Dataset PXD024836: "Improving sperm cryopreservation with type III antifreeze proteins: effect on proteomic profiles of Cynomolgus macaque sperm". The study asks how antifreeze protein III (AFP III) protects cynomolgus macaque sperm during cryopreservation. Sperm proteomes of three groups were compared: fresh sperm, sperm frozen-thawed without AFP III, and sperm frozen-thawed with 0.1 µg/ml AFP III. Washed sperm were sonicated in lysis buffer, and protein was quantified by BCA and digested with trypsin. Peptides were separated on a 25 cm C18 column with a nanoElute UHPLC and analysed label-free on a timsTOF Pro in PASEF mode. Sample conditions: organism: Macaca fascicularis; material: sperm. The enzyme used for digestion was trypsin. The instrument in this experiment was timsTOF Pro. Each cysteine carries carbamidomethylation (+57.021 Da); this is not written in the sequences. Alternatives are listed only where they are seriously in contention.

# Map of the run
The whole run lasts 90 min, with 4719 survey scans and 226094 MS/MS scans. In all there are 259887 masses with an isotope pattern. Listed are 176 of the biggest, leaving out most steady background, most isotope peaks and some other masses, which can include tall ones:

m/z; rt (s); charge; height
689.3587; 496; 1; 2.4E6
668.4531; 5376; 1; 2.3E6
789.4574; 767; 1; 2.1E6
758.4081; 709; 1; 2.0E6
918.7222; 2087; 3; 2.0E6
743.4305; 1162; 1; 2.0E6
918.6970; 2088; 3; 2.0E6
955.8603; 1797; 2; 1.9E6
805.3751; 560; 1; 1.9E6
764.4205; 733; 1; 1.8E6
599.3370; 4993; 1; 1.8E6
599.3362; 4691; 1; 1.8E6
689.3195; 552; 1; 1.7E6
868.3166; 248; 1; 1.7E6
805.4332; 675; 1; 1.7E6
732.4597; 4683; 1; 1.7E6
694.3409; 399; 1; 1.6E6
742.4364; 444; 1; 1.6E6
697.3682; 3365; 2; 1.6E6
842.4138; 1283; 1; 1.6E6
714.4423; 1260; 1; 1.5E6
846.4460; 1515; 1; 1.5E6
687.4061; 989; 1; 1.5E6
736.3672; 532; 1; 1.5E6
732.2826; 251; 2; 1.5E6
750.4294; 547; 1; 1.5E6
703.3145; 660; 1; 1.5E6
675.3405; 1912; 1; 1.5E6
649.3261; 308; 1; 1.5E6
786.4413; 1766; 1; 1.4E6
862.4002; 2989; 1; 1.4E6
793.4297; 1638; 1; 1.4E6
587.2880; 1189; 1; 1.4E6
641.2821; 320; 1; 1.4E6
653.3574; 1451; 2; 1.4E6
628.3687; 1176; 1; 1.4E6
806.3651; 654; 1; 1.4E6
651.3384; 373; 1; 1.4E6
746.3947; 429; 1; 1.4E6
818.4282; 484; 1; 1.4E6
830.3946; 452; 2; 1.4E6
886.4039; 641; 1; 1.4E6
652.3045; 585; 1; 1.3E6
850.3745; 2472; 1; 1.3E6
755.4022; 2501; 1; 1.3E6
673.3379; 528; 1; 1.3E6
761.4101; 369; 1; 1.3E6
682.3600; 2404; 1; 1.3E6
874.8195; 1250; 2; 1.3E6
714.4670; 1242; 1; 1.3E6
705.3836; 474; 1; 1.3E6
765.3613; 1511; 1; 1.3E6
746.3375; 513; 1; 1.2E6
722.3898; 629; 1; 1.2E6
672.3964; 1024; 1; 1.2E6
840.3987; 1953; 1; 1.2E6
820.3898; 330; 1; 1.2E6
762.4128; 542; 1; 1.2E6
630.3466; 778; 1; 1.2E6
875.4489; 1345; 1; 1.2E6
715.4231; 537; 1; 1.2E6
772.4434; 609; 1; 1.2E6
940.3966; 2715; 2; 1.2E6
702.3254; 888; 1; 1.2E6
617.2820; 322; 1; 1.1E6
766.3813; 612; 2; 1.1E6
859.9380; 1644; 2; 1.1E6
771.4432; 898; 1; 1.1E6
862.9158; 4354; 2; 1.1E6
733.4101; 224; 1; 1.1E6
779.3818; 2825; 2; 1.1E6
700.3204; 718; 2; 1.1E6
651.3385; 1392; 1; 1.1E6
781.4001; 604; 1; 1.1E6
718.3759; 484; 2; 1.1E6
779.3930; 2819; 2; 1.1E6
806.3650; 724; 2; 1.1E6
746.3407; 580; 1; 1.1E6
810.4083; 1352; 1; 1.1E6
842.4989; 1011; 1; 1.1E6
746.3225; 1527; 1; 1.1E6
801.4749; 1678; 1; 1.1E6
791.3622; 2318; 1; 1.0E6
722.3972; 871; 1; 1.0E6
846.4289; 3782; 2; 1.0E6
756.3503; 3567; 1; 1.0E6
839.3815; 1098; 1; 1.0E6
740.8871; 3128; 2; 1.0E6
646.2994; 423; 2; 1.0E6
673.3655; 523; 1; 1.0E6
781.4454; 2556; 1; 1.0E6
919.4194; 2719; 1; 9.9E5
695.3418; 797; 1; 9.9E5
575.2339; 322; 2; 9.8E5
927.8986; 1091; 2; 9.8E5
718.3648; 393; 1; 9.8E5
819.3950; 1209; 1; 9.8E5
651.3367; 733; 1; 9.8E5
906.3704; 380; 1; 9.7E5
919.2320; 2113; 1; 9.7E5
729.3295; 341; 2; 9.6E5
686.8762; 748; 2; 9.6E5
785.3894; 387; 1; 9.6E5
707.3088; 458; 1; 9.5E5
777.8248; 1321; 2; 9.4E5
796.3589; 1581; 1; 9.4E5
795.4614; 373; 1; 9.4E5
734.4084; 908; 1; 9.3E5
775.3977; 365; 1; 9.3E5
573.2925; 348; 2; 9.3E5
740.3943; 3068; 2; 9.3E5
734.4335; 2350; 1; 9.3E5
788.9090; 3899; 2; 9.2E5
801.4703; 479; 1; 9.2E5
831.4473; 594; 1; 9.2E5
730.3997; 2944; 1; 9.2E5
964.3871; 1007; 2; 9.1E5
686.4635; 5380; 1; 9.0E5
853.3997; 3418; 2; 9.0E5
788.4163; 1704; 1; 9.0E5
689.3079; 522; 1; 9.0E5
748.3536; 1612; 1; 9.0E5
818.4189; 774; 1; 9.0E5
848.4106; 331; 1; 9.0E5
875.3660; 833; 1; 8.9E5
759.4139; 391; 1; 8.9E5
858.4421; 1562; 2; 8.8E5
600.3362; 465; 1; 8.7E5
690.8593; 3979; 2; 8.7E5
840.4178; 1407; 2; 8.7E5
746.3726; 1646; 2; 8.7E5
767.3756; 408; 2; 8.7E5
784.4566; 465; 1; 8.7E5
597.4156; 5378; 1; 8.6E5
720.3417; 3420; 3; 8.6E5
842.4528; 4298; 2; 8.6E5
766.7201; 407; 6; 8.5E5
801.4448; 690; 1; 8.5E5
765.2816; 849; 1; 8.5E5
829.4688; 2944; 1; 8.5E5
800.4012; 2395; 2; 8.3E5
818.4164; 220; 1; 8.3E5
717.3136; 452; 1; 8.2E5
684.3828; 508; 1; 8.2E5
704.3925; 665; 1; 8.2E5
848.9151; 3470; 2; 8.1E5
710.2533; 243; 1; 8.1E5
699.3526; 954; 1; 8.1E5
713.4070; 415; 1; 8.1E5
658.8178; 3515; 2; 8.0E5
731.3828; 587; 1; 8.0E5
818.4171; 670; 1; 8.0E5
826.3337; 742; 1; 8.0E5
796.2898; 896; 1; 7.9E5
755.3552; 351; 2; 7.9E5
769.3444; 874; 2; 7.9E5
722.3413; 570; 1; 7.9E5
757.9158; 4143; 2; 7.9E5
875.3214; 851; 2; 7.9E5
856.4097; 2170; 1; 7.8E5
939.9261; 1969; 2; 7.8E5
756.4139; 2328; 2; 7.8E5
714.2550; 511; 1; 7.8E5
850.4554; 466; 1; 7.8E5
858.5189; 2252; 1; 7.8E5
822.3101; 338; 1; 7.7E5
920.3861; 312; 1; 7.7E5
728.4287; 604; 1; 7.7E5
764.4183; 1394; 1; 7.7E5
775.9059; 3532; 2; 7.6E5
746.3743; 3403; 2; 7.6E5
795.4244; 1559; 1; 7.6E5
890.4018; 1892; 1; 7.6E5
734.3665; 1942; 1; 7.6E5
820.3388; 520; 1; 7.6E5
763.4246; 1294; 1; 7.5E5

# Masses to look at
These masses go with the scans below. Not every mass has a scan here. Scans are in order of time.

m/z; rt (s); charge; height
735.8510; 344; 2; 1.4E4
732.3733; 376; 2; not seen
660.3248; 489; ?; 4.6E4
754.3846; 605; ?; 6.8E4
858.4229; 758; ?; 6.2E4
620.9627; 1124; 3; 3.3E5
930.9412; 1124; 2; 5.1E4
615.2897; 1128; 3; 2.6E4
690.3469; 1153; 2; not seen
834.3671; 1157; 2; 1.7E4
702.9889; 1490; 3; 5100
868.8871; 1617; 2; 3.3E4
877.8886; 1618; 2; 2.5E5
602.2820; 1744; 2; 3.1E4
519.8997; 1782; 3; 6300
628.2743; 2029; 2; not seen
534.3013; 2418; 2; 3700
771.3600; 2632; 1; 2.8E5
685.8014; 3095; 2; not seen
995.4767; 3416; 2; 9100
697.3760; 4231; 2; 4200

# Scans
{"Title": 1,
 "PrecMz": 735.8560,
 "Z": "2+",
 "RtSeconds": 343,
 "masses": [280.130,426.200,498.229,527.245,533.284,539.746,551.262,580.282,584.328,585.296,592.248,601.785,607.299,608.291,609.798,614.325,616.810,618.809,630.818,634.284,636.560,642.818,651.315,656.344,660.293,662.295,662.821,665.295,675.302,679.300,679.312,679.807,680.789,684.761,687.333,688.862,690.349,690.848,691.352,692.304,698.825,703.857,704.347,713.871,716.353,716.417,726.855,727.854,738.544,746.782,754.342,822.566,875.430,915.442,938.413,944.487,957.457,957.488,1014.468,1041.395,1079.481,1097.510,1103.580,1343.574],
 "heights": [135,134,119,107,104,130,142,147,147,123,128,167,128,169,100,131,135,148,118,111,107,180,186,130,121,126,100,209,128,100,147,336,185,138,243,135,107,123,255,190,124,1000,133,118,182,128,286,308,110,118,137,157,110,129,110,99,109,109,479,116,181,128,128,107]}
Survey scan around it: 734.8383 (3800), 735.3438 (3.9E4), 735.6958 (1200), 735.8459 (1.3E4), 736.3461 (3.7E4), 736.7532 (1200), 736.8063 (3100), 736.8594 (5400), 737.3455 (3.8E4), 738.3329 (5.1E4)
Best hit: PM[Oxidation]VLGHEASGTVEK
Probability: 0.99
Annotated peaks:
b8++ 426.200
b10++ 498.229
y5+ 533.284
b11-H2O++ 539.746
b6+ 651.315
b13++ 662.821
y13++ 687.333
y7+ 691.352
p-CH4SO++ 703.857
p-H2O++ 726.855
b9+ 938.413
y9+ 957.457
y10+ 1014.468

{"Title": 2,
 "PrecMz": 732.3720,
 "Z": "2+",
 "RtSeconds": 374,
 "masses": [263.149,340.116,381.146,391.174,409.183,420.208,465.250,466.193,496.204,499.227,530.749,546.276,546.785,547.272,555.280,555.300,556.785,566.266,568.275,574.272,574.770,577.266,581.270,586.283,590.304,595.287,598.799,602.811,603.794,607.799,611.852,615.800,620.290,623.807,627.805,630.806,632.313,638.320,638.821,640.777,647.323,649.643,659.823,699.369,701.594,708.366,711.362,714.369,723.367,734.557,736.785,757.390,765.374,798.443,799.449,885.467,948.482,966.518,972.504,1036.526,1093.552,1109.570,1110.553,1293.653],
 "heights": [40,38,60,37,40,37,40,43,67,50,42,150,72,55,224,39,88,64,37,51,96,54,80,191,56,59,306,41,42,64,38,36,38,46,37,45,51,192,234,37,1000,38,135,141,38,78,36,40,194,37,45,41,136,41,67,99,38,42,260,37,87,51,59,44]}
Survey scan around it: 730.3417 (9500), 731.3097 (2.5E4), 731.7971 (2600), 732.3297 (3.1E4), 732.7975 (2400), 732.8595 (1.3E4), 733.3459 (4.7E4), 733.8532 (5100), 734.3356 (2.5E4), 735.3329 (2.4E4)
Best hit: GLPSHSSVISQHSK
Probability: 0.99
Annotated peaks:
y10-H2O++ 546.276
b11++ 547.272
y10++ 555.280
y5-H2O+ 568.275
y5+ 586.283
y11++ 598.799
b12++ 615.800
y12-H2O++ 638.320
y12-NH3++ 638.821
y12++ 647.323
y6+ 699.369
p-H2O++ 723.367
b8+ 765.374
y7+ 798.443
y8+ 885.467
y9+ 972.504
b11+ 1093.552
y10+ 1109.570
y12+ 1293.653

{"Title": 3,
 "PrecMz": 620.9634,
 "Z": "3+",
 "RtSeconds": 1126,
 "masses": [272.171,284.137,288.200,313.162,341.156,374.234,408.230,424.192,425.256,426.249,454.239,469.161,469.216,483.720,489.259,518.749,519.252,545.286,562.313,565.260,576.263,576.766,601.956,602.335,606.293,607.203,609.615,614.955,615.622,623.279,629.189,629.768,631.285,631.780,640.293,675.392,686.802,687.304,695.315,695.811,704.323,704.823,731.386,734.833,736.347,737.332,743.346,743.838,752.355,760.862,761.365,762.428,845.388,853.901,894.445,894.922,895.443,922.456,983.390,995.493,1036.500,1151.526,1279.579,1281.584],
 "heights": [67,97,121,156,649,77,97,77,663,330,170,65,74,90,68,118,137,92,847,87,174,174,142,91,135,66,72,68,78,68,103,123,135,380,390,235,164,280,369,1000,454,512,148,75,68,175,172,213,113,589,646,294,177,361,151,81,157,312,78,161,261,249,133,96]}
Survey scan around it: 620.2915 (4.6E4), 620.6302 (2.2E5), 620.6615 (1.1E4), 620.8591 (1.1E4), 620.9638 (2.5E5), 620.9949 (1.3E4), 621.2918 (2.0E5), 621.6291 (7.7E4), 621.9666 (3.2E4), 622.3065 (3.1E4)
Best hit: GPWLQQDNCSLHHLR
Probability: 0.99
Annotated peaks:
internal PW 284.137
y2+ 288.200
a3+ 313.162
b3+ 341.156
y3-NH3+ 408.230
y3+ 425.256
b4+ 454.239
y8++ 518.749
y8++ iso1 519.252
y4-NH3+ 545.286
y4+ 562.313
y9++ 576.263
y9++ iso1 576.766
y14+++ 601.956
p-H2O+++ 614.955
y10-H2O++ 631.285
y10-NH3++ 631.780
y10++ 640.293
y5+ 675.392
y11-H2O++ 695.315
y11-NH3++ 695.811
y11++ 704.323
y11++ iso1 704.823
y12-NH3++ 752.355
y12++ 760.862
y12++ iso1 761.365
y6+ 762.428
y13-NH3++ 845.388
y13++ 853.901
y7+ 922.456
y8+ 1036.500
y9+ 1151.526
y10+ 1279.579
Likely also present: AGDKPHMQTYEIDLNK (3+, m/z 620.63): y3+ 374.234, y4+ 489.259, b6+ 606.293, y6+ 731.386, b7+ 737.332, y7+ 894.445, y8+ 995.493

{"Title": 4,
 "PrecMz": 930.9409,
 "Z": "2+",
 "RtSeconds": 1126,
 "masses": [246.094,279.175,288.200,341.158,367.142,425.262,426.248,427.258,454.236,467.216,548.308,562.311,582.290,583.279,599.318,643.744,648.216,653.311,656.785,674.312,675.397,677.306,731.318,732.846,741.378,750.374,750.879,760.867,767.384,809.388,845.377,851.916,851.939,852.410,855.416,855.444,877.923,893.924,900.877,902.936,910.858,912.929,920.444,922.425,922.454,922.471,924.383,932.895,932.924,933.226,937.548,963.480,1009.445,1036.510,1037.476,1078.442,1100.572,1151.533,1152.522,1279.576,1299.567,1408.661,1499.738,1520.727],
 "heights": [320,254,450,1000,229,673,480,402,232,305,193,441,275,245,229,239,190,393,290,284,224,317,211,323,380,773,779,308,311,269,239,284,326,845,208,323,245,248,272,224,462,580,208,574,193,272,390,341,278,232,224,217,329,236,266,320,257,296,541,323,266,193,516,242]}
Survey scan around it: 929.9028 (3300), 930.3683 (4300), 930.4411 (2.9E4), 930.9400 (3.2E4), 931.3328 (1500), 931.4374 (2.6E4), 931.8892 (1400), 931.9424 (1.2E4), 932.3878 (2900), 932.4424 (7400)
Same neutral mass as scan 3, in a different charge state and at about the same time. The peaks in common include scan 3's y3+, y4+, y5+, y7+, y8+, y9+, y10+ and y12++.
Best hit: GPWLQQDNCSLHHLR
Probability: 0.99
Annotated peaks:
y2+ 288.200
b3+ 341.158
y3+ 425.262
a4+ 426.248
b4+ 454.236
y4+ 562.311
b5+ 582.290
y5+ 675.397
y12++ 760.867
y13-NH3++ 845.377
y14-NH3++ 893.924
p-NH3++ 922.425
y7+ 922.471
y8+ 1036.510
y9+ 1151.533
y10+ 1279.576
b11+ 1299.567
y12+ 1520.727

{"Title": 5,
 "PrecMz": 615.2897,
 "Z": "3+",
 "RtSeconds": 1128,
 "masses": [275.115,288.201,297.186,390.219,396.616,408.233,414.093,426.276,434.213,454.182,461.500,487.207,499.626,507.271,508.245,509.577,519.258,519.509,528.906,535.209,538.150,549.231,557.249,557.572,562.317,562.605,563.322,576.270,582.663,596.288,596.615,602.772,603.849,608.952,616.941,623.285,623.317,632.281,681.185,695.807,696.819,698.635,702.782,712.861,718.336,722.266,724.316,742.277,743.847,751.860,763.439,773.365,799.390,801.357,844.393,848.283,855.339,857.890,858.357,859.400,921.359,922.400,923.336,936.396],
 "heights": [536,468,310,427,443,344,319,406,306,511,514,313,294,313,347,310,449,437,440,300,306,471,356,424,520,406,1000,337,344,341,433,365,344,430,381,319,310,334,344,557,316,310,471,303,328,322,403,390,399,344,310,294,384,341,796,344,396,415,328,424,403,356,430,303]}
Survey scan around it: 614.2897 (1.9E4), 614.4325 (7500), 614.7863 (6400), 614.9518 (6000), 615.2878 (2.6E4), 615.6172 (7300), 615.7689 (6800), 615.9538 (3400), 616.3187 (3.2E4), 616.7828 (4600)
Best hit: GPWLQQ[Ammonia-loss]DNCSLHHLR
Probability: 0.15
Other candidates: GPWLQ[Ammonia-loss]QDNCSLHHLR [0.15]
Too few site-determining ions to place the modification firmly.
Annotated peaks for the first candidate:
y2+ 288.201
y3-NH3+ 408.233
y4+ 562.317
y9++ 576.270
y11++ 695.807
y12-NH3++ 743.847
b8+ 922.400

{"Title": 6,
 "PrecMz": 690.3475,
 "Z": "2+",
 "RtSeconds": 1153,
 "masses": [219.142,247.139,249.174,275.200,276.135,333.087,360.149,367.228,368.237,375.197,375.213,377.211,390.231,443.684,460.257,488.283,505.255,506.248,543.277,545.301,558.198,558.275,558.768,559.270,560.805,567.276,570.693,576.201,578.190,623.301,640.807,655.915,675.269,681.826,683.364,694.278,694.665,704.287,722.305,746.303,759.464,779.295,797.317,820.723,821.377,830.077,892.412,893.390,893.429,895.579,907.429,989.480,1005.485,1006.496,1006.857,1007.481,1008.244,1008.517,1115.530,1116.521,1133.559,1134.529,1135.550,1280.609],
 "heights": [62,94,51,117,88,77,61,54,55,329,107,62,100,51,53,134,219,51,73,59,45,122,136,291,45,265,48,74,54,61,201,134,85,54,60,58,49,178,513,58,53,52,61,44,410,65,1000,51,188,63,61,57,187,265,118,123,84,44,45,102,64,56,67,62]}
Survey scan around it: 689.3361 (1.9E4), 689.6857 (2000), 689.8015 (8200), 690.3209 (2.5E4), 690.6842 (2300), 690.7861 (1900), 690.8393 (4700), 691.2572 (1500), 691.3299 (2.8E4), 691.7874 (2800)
Best hit: VFQIAVGCDDKK
Probability: 0.99
Annotated peaks:
b2+ 247.139
y2+ 275.200
b3+ 375.197
y3+ 390.231
b4+ 488.283
y4+ 505.255
y10-H2O++ 558.275
y10-NH3++ 558.768
y10++ 567.276
y11++ 640.807
p-NH3++ 681.826
y6-H2O+ 704.287
y6+ 722.305
y7+ 821.377
y8+ 892.412
y9+ 1005.485
y10-H2O+ 1115.530
y10-NH3+ 1116.521
y10+ 1133.559
y11+ 1280.609

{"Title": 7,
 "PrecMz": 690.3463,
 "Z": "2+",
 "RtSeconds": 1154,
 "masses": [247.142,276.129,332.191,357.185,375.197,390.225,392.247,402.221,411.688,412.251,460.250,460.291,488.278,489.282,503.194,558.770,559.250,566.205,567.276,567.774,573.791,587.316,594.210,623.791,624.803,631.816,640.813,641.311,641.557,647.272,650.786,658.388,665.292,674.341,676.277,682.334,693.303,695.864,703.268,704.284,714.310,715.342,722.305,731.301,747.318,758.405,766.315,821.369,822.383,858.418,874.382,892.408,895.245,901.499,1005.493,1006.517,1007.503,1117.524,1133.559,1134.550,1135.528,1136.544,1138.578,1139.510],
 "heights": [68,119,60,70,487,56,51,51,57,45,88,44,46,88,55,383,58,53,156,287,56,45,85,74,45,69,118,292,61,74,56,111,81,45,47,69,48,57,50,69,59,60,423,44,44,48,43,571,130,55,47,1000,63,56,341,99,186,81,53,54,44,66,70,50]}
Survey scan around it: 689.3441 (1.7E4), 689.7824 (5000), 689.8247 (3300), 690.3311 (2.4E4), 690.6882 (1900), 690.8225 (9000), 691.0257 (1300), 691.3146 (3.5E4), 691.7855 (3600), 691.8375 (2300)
Same precursor as scan 6 and at about the same time. Shared peaks include that scan's y3+, y6+, y7+, y8+, y9+, y10+, y10++ and y11++.
Best hit: VFQIAVGCDDKK
Probability: 0.99
Annotated peaks:
b2+ 247.142
internal FQ 276.129
b3-H2O+ 357.185
b3+ 375.197
y3+ 390.225
internal QIAV 412.251
internal FQIA 460.250
b4+ 488.278
y10-NH3++ 558.770
y10++ 567.276
y11-H2O++ 631.816
y11++ 640.813
y5-H2O+ 647.272
b6+ 658.388
y5+ 665.292
y6-H2O+ 704.284
y6+ 722.305
y7+ 821.369
b8-NH3+ 858.418
y8-H2O+ 874.382
y8+ 892.408
y9+ 1005.493
y10+ 1133.559

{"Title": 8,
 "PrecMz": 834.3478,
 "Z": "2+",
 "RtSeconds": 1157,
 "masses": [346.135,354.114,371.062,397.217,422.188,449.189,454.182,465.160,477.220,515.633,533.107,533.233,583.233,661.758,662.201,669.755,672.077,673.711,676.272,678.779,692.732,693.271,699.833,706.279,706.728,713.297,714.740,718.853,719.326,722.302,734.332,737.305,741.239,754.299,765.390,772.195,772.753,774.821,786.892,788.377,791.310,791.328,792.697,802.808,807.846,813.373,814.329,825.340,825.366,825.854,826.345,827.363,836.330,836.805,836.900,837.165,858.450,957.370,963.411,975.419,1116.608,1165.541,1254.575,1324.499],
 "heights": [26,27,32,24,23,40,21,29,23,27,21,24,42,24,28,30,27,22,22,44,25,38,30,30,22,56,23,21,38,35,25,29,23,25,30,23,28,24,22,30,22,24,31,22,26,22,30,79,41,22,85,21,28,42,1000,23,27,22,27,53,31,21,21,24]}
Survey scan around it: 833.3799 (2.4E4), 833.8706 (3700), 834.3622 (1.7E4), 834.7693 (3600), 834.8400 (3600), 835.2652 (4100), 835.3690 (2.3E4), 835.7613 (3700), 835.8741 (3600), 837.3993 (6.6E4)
Best hit: SHSHTYYVCGWDR
Probability: 0.45
Annotated peaks:
b4+ 449.189
y4+ 533.233
y10++ 678.779
y5+ 693.271
b6+ 713.297
y11++ 722.302
p-H2O++ 825.340
b8+ 975.419

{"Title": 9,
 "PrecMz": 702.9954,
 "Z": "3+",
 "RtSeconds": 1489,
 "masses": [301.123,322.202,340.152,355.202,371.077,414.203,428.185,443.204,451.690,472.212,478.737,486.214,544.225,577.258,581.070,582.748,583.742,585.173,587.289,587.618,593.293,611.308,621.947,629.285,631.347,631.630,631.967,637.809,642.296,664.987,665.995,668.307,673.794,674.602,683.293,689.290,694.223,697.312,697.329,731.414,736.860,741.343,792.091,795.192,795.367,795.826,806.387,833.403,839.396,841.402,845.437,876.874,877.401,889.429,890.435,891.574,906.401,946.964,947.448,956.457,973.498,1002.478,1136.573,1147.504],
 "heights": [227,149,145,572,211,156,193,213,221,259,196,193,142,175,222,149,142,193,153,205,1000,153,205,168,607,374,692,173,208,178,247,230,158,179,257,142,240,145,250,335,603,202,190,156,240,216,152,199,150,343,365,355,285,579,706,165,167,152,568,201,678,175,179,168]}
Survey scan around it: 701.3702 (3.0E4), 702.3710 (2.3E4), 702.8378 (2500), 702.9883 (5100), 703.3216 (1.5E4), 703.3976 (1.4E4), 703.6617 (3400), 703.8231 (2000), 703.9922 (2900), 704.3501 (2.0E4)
Best hit: DVDPAHAQHYQDVLYHAK
Probability: 0.99
Annotated peaks:
y3+ 355.202
y8-NH3++ 478.737
b9++ 486.214
y15+++ 593.293
y5+ 631.347
y16+++ 631.630
y16+++ iso1 631.967
b12++ 689.290
p-NH3+++ 697.329
y12++ 736.860
b14++ 795.367
y7+ 845.437
y15++ 889.429
y16++ 946.964
y8-NH3+ 956.457
y8+ 973.498
y9+ 1136.573

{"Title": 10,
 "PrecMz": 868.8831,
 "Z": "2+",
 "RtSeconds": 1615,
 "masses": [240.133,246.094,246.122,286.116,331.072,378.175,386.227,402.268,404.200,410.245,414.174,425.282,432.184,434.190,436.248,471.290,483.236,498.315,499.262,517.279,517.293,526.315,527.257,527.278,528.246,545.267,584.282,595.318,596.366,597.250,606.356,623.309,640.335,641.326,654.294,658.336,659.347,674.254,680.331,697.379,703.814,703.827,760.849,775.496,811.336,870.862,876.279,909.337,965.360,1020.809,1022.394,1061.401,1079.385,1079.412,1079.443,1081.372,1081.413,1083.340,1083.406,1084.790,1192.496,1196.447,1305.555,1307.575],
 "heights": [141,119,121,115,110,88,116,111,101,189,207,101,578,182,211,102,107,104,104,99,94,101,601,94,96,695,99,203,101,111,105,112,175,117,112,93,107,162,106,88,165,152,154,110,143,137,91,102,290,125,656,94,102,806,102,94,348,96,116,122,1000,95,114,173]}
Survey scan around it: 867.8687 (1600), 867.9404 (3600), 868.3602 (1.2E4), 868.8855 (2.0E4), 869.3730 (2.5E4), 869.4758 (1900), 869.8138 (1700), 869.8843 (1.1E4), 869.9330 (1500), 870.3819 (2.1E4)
Best hit: unidentified

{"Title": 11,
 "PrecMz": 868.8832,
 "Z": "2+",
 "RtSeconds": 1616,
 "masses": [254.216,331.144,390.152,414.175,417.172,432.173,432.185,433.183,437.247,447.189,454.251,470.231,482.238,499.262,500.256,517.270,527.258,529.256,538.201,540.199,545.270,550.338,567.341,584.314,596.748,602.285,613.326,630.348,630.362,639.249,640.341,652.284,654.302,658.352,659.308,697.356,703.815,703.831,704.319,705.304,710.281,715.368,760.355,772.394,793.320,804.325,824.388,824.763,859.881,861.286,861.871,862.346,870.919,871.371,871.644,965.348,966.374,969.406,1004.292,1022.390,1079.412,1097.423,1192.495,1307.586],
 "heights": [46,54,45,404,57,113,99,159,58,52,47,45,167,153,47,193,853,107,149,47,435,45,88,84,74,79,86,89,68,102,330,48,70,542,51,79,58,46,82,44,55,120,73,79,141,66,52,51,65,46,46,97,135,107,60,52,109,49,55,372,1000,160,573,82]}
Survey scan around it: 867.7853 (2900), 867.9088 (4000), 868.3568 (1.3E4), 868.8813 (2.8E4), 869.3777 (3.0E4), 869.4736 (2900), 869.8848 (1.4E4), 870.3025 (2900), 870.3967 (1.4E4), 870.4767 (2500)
Best hit: GCITIIGGGDT[Dehydrated]ATCCAK
Probability: 0.85
Annotated peaks:
b3+ 331.144
b4-H2O+ 414.175
b4+ 432.185
a5+ 517.270
b5-H2O+ 527.258
y4+ 538.201
y11++ 540.199
b5+ 545.270
y12++ 596.748
y5+ 639.249
b6-H2O+ 640.341
b6+ 658.352
b7-H2O+ 697.356
y14++ 703.815
y14++ iso1 704.319
y6+ 710.281
b7+ 715.368
y15++ 760.355
b8+ 772.394
y7+ 793.320
p-H2O++ 859.881
y10+ 1022.390
y11+ 1079.412
y12+ 1192.495

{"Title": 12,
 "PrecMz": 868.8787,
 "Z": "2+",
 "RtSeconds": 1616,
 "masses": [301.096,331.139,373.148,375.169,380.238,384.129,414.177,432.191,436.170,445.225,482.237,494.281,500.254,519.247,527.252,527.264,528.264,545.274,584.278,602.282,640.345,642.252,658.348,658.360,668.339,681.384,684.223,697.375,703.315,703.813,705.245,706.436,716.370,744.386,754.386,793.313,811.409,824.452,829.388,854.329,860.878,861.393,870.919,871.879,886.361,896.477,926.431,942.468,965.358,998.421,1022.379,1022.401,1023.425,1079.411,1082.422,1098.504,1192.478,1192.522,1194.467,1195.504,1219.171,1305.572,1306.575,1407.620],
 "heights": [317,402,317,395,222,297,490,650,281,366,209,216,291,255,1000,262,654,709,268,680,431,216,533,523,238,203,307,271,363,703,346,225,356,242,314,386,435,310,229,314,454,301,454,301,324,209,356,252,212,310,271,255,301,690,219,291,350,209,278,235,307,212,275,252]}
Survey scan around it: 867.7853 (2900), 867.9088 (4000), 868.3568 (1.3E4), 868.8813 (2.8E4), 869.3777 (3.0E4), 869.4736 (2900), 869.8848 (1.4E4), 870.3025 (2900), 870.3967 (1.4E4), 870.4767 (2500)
Best hit: GCITIIGGGDT[Dehydrated]ATCCAK
Probability: 0.20
Other candidates: GCITIIGGGDTAT[Dehydrated]CCAK [0.15]
Too few site-determining ions to place the modification firmly.
Annotated peaks for the first candidate:
b3+ 331.139
internal CIT 375.169
b4-H2O+ 414.177
b4+ 432.191
b5-H2O+ 527.264
b5+ 545.274
b6-H2O+ 640.345
b6+ 658.360
b7-H2O+ 697.375
y14++ 703.813
b8-H2O+ 754.386
y7+ 793.313
b9-H2O+ 811.409
b10-H2O+ 926.431
y9+ 965.358
y10+ 1022.401
y11+ 1079.411
b12+ 1098.504
y12+ 1192.522
y13+ 1305.572
y13+ iso1 1306.575

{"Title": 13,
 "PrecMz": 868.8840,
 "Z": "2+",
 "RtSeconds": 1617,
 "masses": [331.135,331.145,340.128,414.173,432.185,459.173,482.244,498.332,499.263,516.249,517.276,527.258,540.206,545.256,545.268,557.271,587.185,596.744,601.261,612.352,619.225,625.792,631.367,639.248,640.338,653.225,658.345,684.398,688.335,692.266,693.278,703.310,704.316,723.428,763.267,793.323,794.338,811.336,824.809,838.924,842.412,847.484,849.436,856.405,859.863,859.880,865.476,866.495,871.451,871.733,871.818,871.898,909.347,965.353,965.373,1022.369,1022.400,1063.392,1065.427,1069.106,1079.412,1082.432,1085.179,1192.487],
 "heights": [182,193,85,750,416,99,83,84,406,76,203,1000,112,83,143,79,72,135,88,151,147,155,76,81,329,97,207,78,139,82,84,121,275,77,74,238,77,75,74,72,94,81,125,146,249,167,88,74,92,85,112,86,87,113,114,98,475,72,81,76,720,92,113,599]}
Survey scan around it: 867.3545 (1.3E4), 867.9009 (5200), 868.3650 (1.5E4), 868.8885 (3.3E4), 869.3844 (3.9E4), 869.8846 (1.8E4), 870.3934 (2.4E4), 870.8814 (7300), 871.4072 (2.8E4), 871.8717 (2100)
Best hit: GCITIIGGGDT[Dehydrated]ATCCAK
Probability: 0.50
Other candidates: GCITIIGGGD[Dehydrated]TATCCAK [0.25]; GCITIIGGGDTAT[Dehydrated]CCAK [0.10]
Too few site-determining ions to place the modification firmly.
Annotated peaks for the first candidate:
b3+ 331.145
b4-H2O+ 414.173
b4+ 432.185
a5+ 517.276
b5-H2O+ 527.258
y11++ 540.206
b5+ 545.268
y12++ 596.744
y5+ 639.248
b6-H2O+ 640.338
b6+ 658.345
y6-H2O+ 692.266
y6-NH3+ 693.278
y7+ 793.323
p-H2O++ 859.880
y9+ 965.373
y10+ 1022.400
y11+ 1079.412
y12+ 1192.487

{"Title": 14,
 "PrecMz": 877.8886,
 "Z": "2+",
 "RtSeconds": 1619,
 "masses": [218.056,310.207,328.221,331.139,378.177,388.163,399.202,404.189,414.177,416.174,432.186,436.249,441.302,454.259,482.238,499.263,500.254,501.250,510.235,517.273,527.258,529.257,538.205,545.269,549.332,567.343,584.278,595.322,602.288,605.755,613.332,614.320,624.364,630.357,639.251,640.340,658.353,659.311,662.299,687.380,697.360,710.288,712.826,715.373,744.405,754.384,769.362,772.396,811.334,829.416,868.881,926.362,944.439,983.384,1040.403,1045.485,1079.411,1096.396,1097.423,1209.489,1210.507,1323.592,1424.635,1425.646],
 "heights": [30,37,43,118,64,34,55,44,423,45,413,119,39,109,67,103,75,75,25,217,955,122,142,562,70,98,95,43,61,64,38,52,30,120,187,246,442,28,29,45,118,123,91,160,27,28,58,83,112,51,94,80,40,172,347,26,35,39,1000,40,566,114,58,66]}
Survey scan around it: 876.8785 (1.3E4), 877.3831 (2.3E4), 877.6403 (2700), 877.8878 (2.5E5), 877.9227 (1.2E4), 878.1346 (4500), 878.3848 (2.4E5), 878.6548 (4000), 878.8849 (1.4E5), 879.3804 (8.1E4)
Relative to scan 11, this peptide measures about 18.01 Da heavier. Shared peaks include scan 11's b4+, b5+, b6+, b7+, b8+, y4+, y5+ and y6+. Moved by the same mass, divided by the ion's charge: that scan's y7+ to 811.334, y10+ to 1040.403, y11+ to 1097.423, y12+ to 1210.507, y12++ to 605.755.
Best hit: GCITIIGGGDTATCCAK
Probability: 0.99
Annotated peaks:
b2+ 218.056
internal ITI-H2O 310.207
internal ITI 328.221
b3+ 331.139
y3+ 378.177
a4+ 404.189
b4-H2O+ 414.177
b4+ 432.186
internal ITII 441.302
a5+ 517.273
b5-H2O+ 527.258
y4+ 538.205
b5+ 545.269
y12++ 605.755
a6+ 630.357
y5+ 639.251
b6-H2O+ 640.340
b6+ 658.353
y13++ 662.299
a7+ 687.380
b7-H2O+ 697.360
y6+ 710.288
y14++ 712.826
b7+ 715.373
b8-H2O+ 754.384
y15++ 769.362
b8+ 772.396
y7+ 811.334
b9+ 829.416
p-H2O++ 868.881
y8+ 926.362
b10+ 944.439
y9+ 983.384
y10+ 1040.403
b11+ 1045.485
y11-H2O+ 1079.411
y11+ 1097.423
y12+ 1210.507
y13+ 1323.592
y14+ 1424.635
y14+ iso1 1425.646

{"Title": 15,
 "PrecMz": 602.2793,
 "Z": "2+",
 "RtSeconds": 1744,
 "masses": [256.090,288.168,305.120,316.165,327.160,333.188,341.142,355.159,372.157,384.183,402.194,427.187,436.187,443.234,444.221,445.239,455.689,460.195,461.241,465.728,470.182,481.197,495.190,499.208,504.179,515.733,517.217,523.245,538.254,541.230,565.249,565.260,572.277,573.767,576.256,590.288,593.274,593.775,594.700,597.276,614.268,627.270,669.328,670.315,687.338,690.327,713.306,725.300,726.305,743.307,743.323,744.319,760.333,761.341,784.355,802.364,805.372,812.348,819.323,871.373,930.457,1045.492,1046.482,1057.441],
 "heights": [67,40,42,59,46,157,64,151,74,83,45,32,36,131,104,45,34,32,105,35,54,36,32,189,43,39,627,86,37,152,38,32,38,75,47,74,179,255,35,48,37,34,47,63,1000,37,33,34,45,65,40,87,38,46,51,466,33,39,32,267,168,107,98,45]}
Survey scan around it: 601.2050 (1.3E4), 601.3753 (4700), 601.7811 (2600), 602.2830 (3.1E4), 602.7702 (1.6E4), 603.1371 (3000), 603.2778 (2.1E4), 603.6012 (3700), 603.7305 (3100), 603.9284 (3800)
Best hit: GTDKDPEQWK
Probability: 0.99
Annotated peaks:
b3-H2O+ 256.090
y2-NH3+ 316.165
y2+ 333.188
internal PEQ 355.159
b7++ 372.157
b4-H2O+ 384.183
b4+ 402.194
b8-H2O++ 427.187
b8++ 436.187
y3-H2O+ 443.234
y3-NH3+ 444.221
internal TDKD 460.195
y3+ 461.241
y7++ 465.728
internal DPEQ 470.182
b5-H2O+ 499.208
b5+ 517.217
y8++ 523.245
y9-NH3++ 565.260
y4-H2O+ 572.277
y9++ 573.767
y4+ 590.288
p-H2O++ 593.274
p-NH3++ 593.775
b6+ 614.268
y5-H2O+ 669.328
y5-NH3+ 670.315
y5+ 687.338
b7-H2O+ 725.300
b7+ 743.323
y6-H2O+ 784.355
y6+ 802.364
b8+ 871.373
y7+ 930.457
y8+ 1045.492
b9+ 1057.441

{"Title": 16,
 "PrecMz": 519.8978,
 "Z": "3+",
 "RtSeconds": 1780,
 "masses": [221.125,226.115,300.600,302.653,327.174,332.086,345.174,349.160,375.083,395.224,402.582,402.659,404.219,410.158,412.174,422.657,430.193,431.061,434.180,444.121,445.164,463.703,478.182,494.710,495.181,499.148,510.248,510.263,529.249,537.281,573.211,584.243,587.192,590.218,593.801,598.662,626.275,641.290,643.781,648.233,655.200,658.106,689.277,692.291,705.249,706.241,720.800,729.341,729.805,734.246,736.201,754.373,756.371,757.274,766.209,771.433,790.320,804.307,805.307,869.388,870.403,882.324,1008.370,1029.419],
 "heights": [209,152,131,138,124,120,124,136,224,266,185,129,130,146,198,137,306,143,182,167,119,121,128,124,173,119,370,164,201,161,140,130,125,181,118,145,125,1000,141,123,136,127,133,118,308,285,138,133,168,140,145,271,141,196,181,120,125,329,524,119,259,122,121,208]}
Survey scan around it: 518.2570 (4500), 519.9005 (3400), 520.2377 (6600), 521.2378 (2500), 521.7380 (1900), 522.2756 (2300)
Best hit: VGDKECDIMDTFK
Probability: 0.99
Annotated peaks:
y3+ 395.224
b7++ 402.659
internal MDTF 495.181
y4+ 510.248
b5+ 529.249
y5+ 641.290
y10++ 643.781
b6+ 689.277
y11-H2O++ 692.291
y12-H2O++ 720.800
y12++ 729.805
y6+ 754.373
b7+ 804.307
y7+ 869.388
y8+ 1029.419

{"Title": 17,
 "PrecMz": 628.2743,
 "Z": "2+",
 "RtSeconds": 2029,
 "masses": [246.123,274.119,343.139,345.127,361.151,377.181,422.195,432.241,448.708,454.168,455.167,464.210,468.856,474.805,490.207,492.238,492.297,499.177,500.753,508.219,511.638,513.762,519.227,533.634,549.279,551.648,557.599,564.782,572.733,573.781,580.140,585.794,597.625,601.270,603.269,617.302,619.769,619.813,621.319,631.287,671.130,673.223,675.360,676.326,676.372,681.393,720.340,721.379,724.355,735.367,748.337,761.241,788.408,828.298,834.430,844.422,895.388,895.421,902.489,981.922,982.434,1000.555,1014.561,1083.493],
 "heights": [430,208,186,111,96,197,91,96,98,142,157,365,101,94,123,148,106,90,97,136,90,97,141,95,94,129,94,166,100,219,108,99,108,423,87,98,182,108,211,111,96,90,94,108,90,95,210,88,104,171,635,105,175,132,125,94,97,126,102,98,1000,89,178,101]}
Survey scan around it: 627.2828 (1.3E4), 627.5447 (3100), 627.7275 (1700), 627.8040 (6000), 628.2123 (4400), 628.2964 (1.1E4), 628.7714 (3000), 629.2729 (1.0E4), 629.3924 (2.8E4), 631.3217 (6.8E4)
Best hit: CISFFHGMEK
Probability: 0.99
Annotated peaks:
a2+ 246.123
b2+ 274.119
b3-H2O+ 343.139
b3+ 361.151
internal HGME 455.167
y4+ 464.210
b4-H2O+ 490.207
b4+ 508.219
internal SFFH 519.227
y5+ 601.270
p-NH3++ 619.769
y6+ 748.337
y8+ 982.434

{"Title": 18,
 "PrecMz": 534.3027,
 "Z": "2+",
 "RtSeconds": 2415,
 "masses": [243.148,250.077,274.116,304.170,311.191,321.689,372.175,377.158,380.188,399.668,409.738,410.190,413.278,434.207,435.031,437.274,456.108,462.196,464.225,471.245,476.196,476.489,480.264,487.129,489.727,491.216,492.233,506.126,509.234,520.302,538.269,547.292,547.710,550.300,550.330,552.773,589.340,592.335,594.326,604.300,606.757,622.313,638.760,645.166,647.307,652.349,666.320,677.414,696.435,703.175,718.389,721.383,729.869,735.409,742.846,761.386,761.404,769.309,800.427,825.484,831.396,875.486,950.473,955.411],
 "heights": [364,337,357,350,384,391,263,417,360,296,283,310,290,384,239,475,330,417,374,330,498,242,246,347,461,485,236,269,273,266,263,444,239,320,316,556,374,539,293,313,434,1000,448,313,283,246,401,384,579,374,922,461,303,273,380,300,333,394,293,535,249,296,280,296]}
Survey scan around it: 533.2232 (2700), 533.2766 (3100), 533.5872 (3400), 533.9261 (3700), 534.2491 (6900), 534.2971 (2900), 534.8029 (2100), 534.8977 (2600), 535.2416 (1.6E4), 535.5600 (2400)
Best hit: ELEHILVSK
Probability: 0.98
Annotated peaks:
b3+ 372.175
b4-H2O+ 491.216
b4+ 509.234
a5+ 594.326
b5-H2O+ 604.300
b5+ 622.313
y6+ 696.435
b6+ 735.409
y7+ 825.484

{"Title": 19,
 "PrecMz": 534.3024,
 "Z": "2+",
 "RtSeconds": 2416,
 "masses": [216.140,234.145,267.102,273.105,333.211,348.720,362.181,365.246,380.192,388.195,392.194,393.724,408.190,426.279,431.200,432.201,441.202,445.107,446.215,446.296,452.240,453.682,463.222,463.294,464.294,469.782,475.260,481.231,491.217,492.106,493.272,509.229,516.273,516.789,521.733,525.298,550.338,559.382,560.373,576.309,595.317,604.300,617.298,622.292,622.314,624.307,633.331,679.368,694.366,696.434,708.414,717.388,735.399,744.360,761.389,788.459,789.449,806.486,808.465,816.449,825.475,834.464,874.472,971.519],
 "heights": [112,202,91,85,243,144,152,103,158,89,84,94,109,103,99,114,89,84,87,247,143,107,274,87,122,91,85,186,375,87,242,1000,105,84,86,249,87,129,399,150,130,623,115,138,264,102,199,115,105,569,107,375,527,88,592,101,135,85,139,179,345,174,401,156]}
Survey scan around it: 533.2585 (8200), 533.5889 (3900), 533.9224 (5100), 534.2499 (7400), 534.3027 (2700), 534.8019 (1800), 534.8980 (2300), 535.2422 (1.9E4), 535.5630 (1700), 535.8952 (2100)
The same precursor as scan 18 and at about the same time. Recurring here: scan 18's b4+, b5+, b6+, y6+ and y7+.
Best hit: ELEHILVSK
Probability: 0.99
Annotated peaks:
y2+ 234.145
y3+ 333.211
y6++ 348.720
internal LEH-H2O 362.181
internal LEH 380.192
y4+ 446.296
b8-H2O++ 452.240
y8++ 469.782
b4-H2O+ 491.217
internal LEHI 493.272
b4+ 509.229
p-H2O++ 525.298
y5+ 559.382
b5-H2O+ 604.300
b5+ 622.314
y6+ 696.434
b6-H2O+ 717.388
b6+ 735.399
b7-H2O+ 816.449
y7+ 825.475
b7+ 834.464

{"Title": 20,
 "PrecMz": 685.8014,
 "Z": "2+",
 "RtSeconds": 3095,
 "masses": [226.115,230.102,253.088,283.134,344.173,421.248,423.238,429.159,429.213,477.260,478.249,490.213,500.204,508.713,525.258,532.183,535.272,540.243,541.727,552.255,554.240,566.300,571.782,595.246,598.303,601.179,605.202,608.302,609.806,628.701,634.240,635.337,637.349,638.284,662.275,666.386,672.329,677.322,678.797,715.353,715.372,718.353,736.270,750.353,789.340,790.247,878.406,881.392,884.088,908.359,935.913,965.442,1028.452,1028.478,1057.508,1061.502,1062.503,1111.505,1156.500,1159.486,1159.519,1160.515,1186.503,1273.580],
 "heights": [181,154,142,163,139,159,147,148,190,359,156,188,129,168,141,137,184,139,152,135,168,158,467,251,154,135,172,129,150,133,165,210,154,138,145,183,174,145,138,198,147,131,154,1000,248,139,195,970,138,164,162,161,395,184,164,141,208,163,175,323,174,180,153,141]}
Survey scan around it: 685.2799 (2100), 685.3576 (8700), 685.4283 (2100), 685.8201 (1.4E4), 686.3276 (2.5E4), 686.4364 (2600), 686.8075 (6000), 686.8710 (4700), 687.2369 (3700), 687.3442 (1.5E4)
Best hit: PNMFMDSAGSVSK
Probability: 0.99
Annotated peaks:
y5+ 477.260
b4+ 490.213
y7+ 635.337
b6+ 736.270
y8+ 750.353
y9+ 881.392
y10+ 1028.478
y11+ 1159.519
y11+ iso1 1160.515
y12+ 1273.580

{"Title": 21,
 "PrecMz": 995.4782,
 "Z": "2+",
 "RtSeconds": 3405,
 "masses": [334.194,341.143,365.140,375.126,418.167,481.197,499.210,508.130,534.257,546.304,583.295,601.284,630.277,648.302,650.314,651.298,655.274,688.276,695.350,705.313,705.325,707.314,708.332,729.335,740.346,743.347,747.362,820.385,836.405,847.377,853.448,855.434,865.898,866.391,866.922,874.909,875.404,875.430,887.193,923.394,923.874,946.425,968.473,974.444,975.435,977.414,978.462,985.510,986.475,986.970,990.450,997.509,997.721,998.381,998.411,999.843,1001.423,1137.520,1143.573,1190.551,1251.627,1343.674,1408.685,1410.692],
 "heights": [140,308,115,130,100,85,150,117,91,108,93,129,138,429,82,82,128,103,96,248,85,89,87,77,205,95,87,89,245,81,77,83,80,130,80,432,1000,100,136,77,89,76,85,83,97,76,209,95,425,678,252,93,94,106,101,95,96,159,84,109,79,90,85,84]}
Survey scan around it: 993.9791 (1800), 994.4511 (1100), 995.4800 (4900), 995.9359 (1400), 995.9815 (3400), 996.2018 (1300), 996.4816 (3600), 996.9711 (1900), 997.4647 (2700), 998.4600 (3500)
Best hit: QLPNESALFDQVNSNWK
Probability: 0.99
Annotated peaks:
internal PNE 341.143
internal PNESA 499.210
y4+ 534.257
y5+ 648.302
b6-H2O+ 651.298
b7+ 740.346
y6+ 747.362
b8-NH3+ 836.405
b8+ 853.448
y15-H2O++ 865.898
y15-NH3++ 866.391
y15++ 874.909
y7+ 875.430
p-H2O++ 986.475
p-NH3++ 986.970
y8+ 990.450
y9+ 1137.520
y12+ 1408.685

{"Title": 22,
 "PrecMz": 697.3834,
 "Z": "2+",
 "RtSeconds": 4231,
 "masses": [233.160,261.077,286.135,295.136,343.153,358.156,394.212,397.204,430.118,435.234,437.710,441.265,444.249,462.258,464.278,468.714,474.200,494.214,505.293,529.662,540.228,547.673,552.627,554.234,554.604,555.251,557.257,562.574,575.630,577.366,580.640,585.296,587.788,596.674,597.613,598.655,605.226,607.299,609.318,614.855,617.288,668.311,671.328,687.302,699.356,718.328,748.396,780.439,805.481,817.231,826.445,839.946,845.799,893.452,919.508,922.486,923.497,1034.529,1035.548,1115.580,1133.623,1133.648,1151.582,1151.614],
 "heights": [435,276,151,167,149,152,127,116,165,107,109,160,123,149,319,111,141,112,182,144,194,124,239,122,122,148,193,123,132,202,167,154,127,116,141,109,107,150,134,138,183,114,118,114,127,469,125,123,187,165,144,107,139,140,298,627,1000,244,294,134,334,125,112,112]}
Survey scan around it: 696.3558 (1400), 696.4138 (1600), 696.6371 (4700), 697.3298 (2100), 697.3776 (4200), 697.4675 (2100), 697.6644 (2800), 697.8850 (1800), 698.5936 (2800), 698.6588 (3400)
Best hit: FIVDNDILFLGK
Probability: 0.85
Annotated peaks:
a2+ 233.160
y4+ 464.278
y5+ 577.366
y11-H2O++ 614.855
b6-NH3+ 687.302
y7+ 805.481
y8+ 919.508
y9+ 1034.529
y10-H2O+ 1115.580
y10+ 1133.623

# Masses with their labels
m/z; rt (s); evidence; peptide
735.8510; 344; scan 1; PM[Oxidation]VLGHEASGTVEK
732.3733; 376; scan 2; GLPSHSSVISQHSK
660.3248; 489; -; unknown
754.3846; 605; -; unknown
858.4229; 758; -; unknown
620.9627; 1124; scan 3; GPWLQQDNCSLHHLR
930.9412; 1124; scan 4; GPWLQQDNCSLHHLR
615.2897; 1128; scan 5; GPWLQQ[Ammonia-loss]DNCSLHHLR (only a guess)
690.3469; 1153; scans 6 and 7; VFQIAVGCDDKK
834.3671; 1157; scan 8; SHSHTYYVCGWDR (only a guess)
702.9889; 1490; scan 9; DVDPAHAQHYQDVLYHAK
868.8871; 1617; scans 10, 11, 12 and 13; GCITIIGGGDT[Dehydrated]ATCCAK
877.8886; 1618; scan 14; GCITIIGGGDTATCCAK
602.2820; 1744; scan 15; GTDKDPEQWK
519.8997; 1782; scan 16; VGDKECDIMDTFK
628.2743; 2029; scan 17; CISFFHGMEK
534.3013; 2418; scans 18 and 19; ELEHILVSK
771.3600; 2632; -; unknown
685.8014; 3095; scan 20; PNMFMDSAGSVSK
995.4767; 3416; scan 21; QLPNESALFDQVNSNWK
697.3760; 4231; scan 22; FIVDNDILFLGK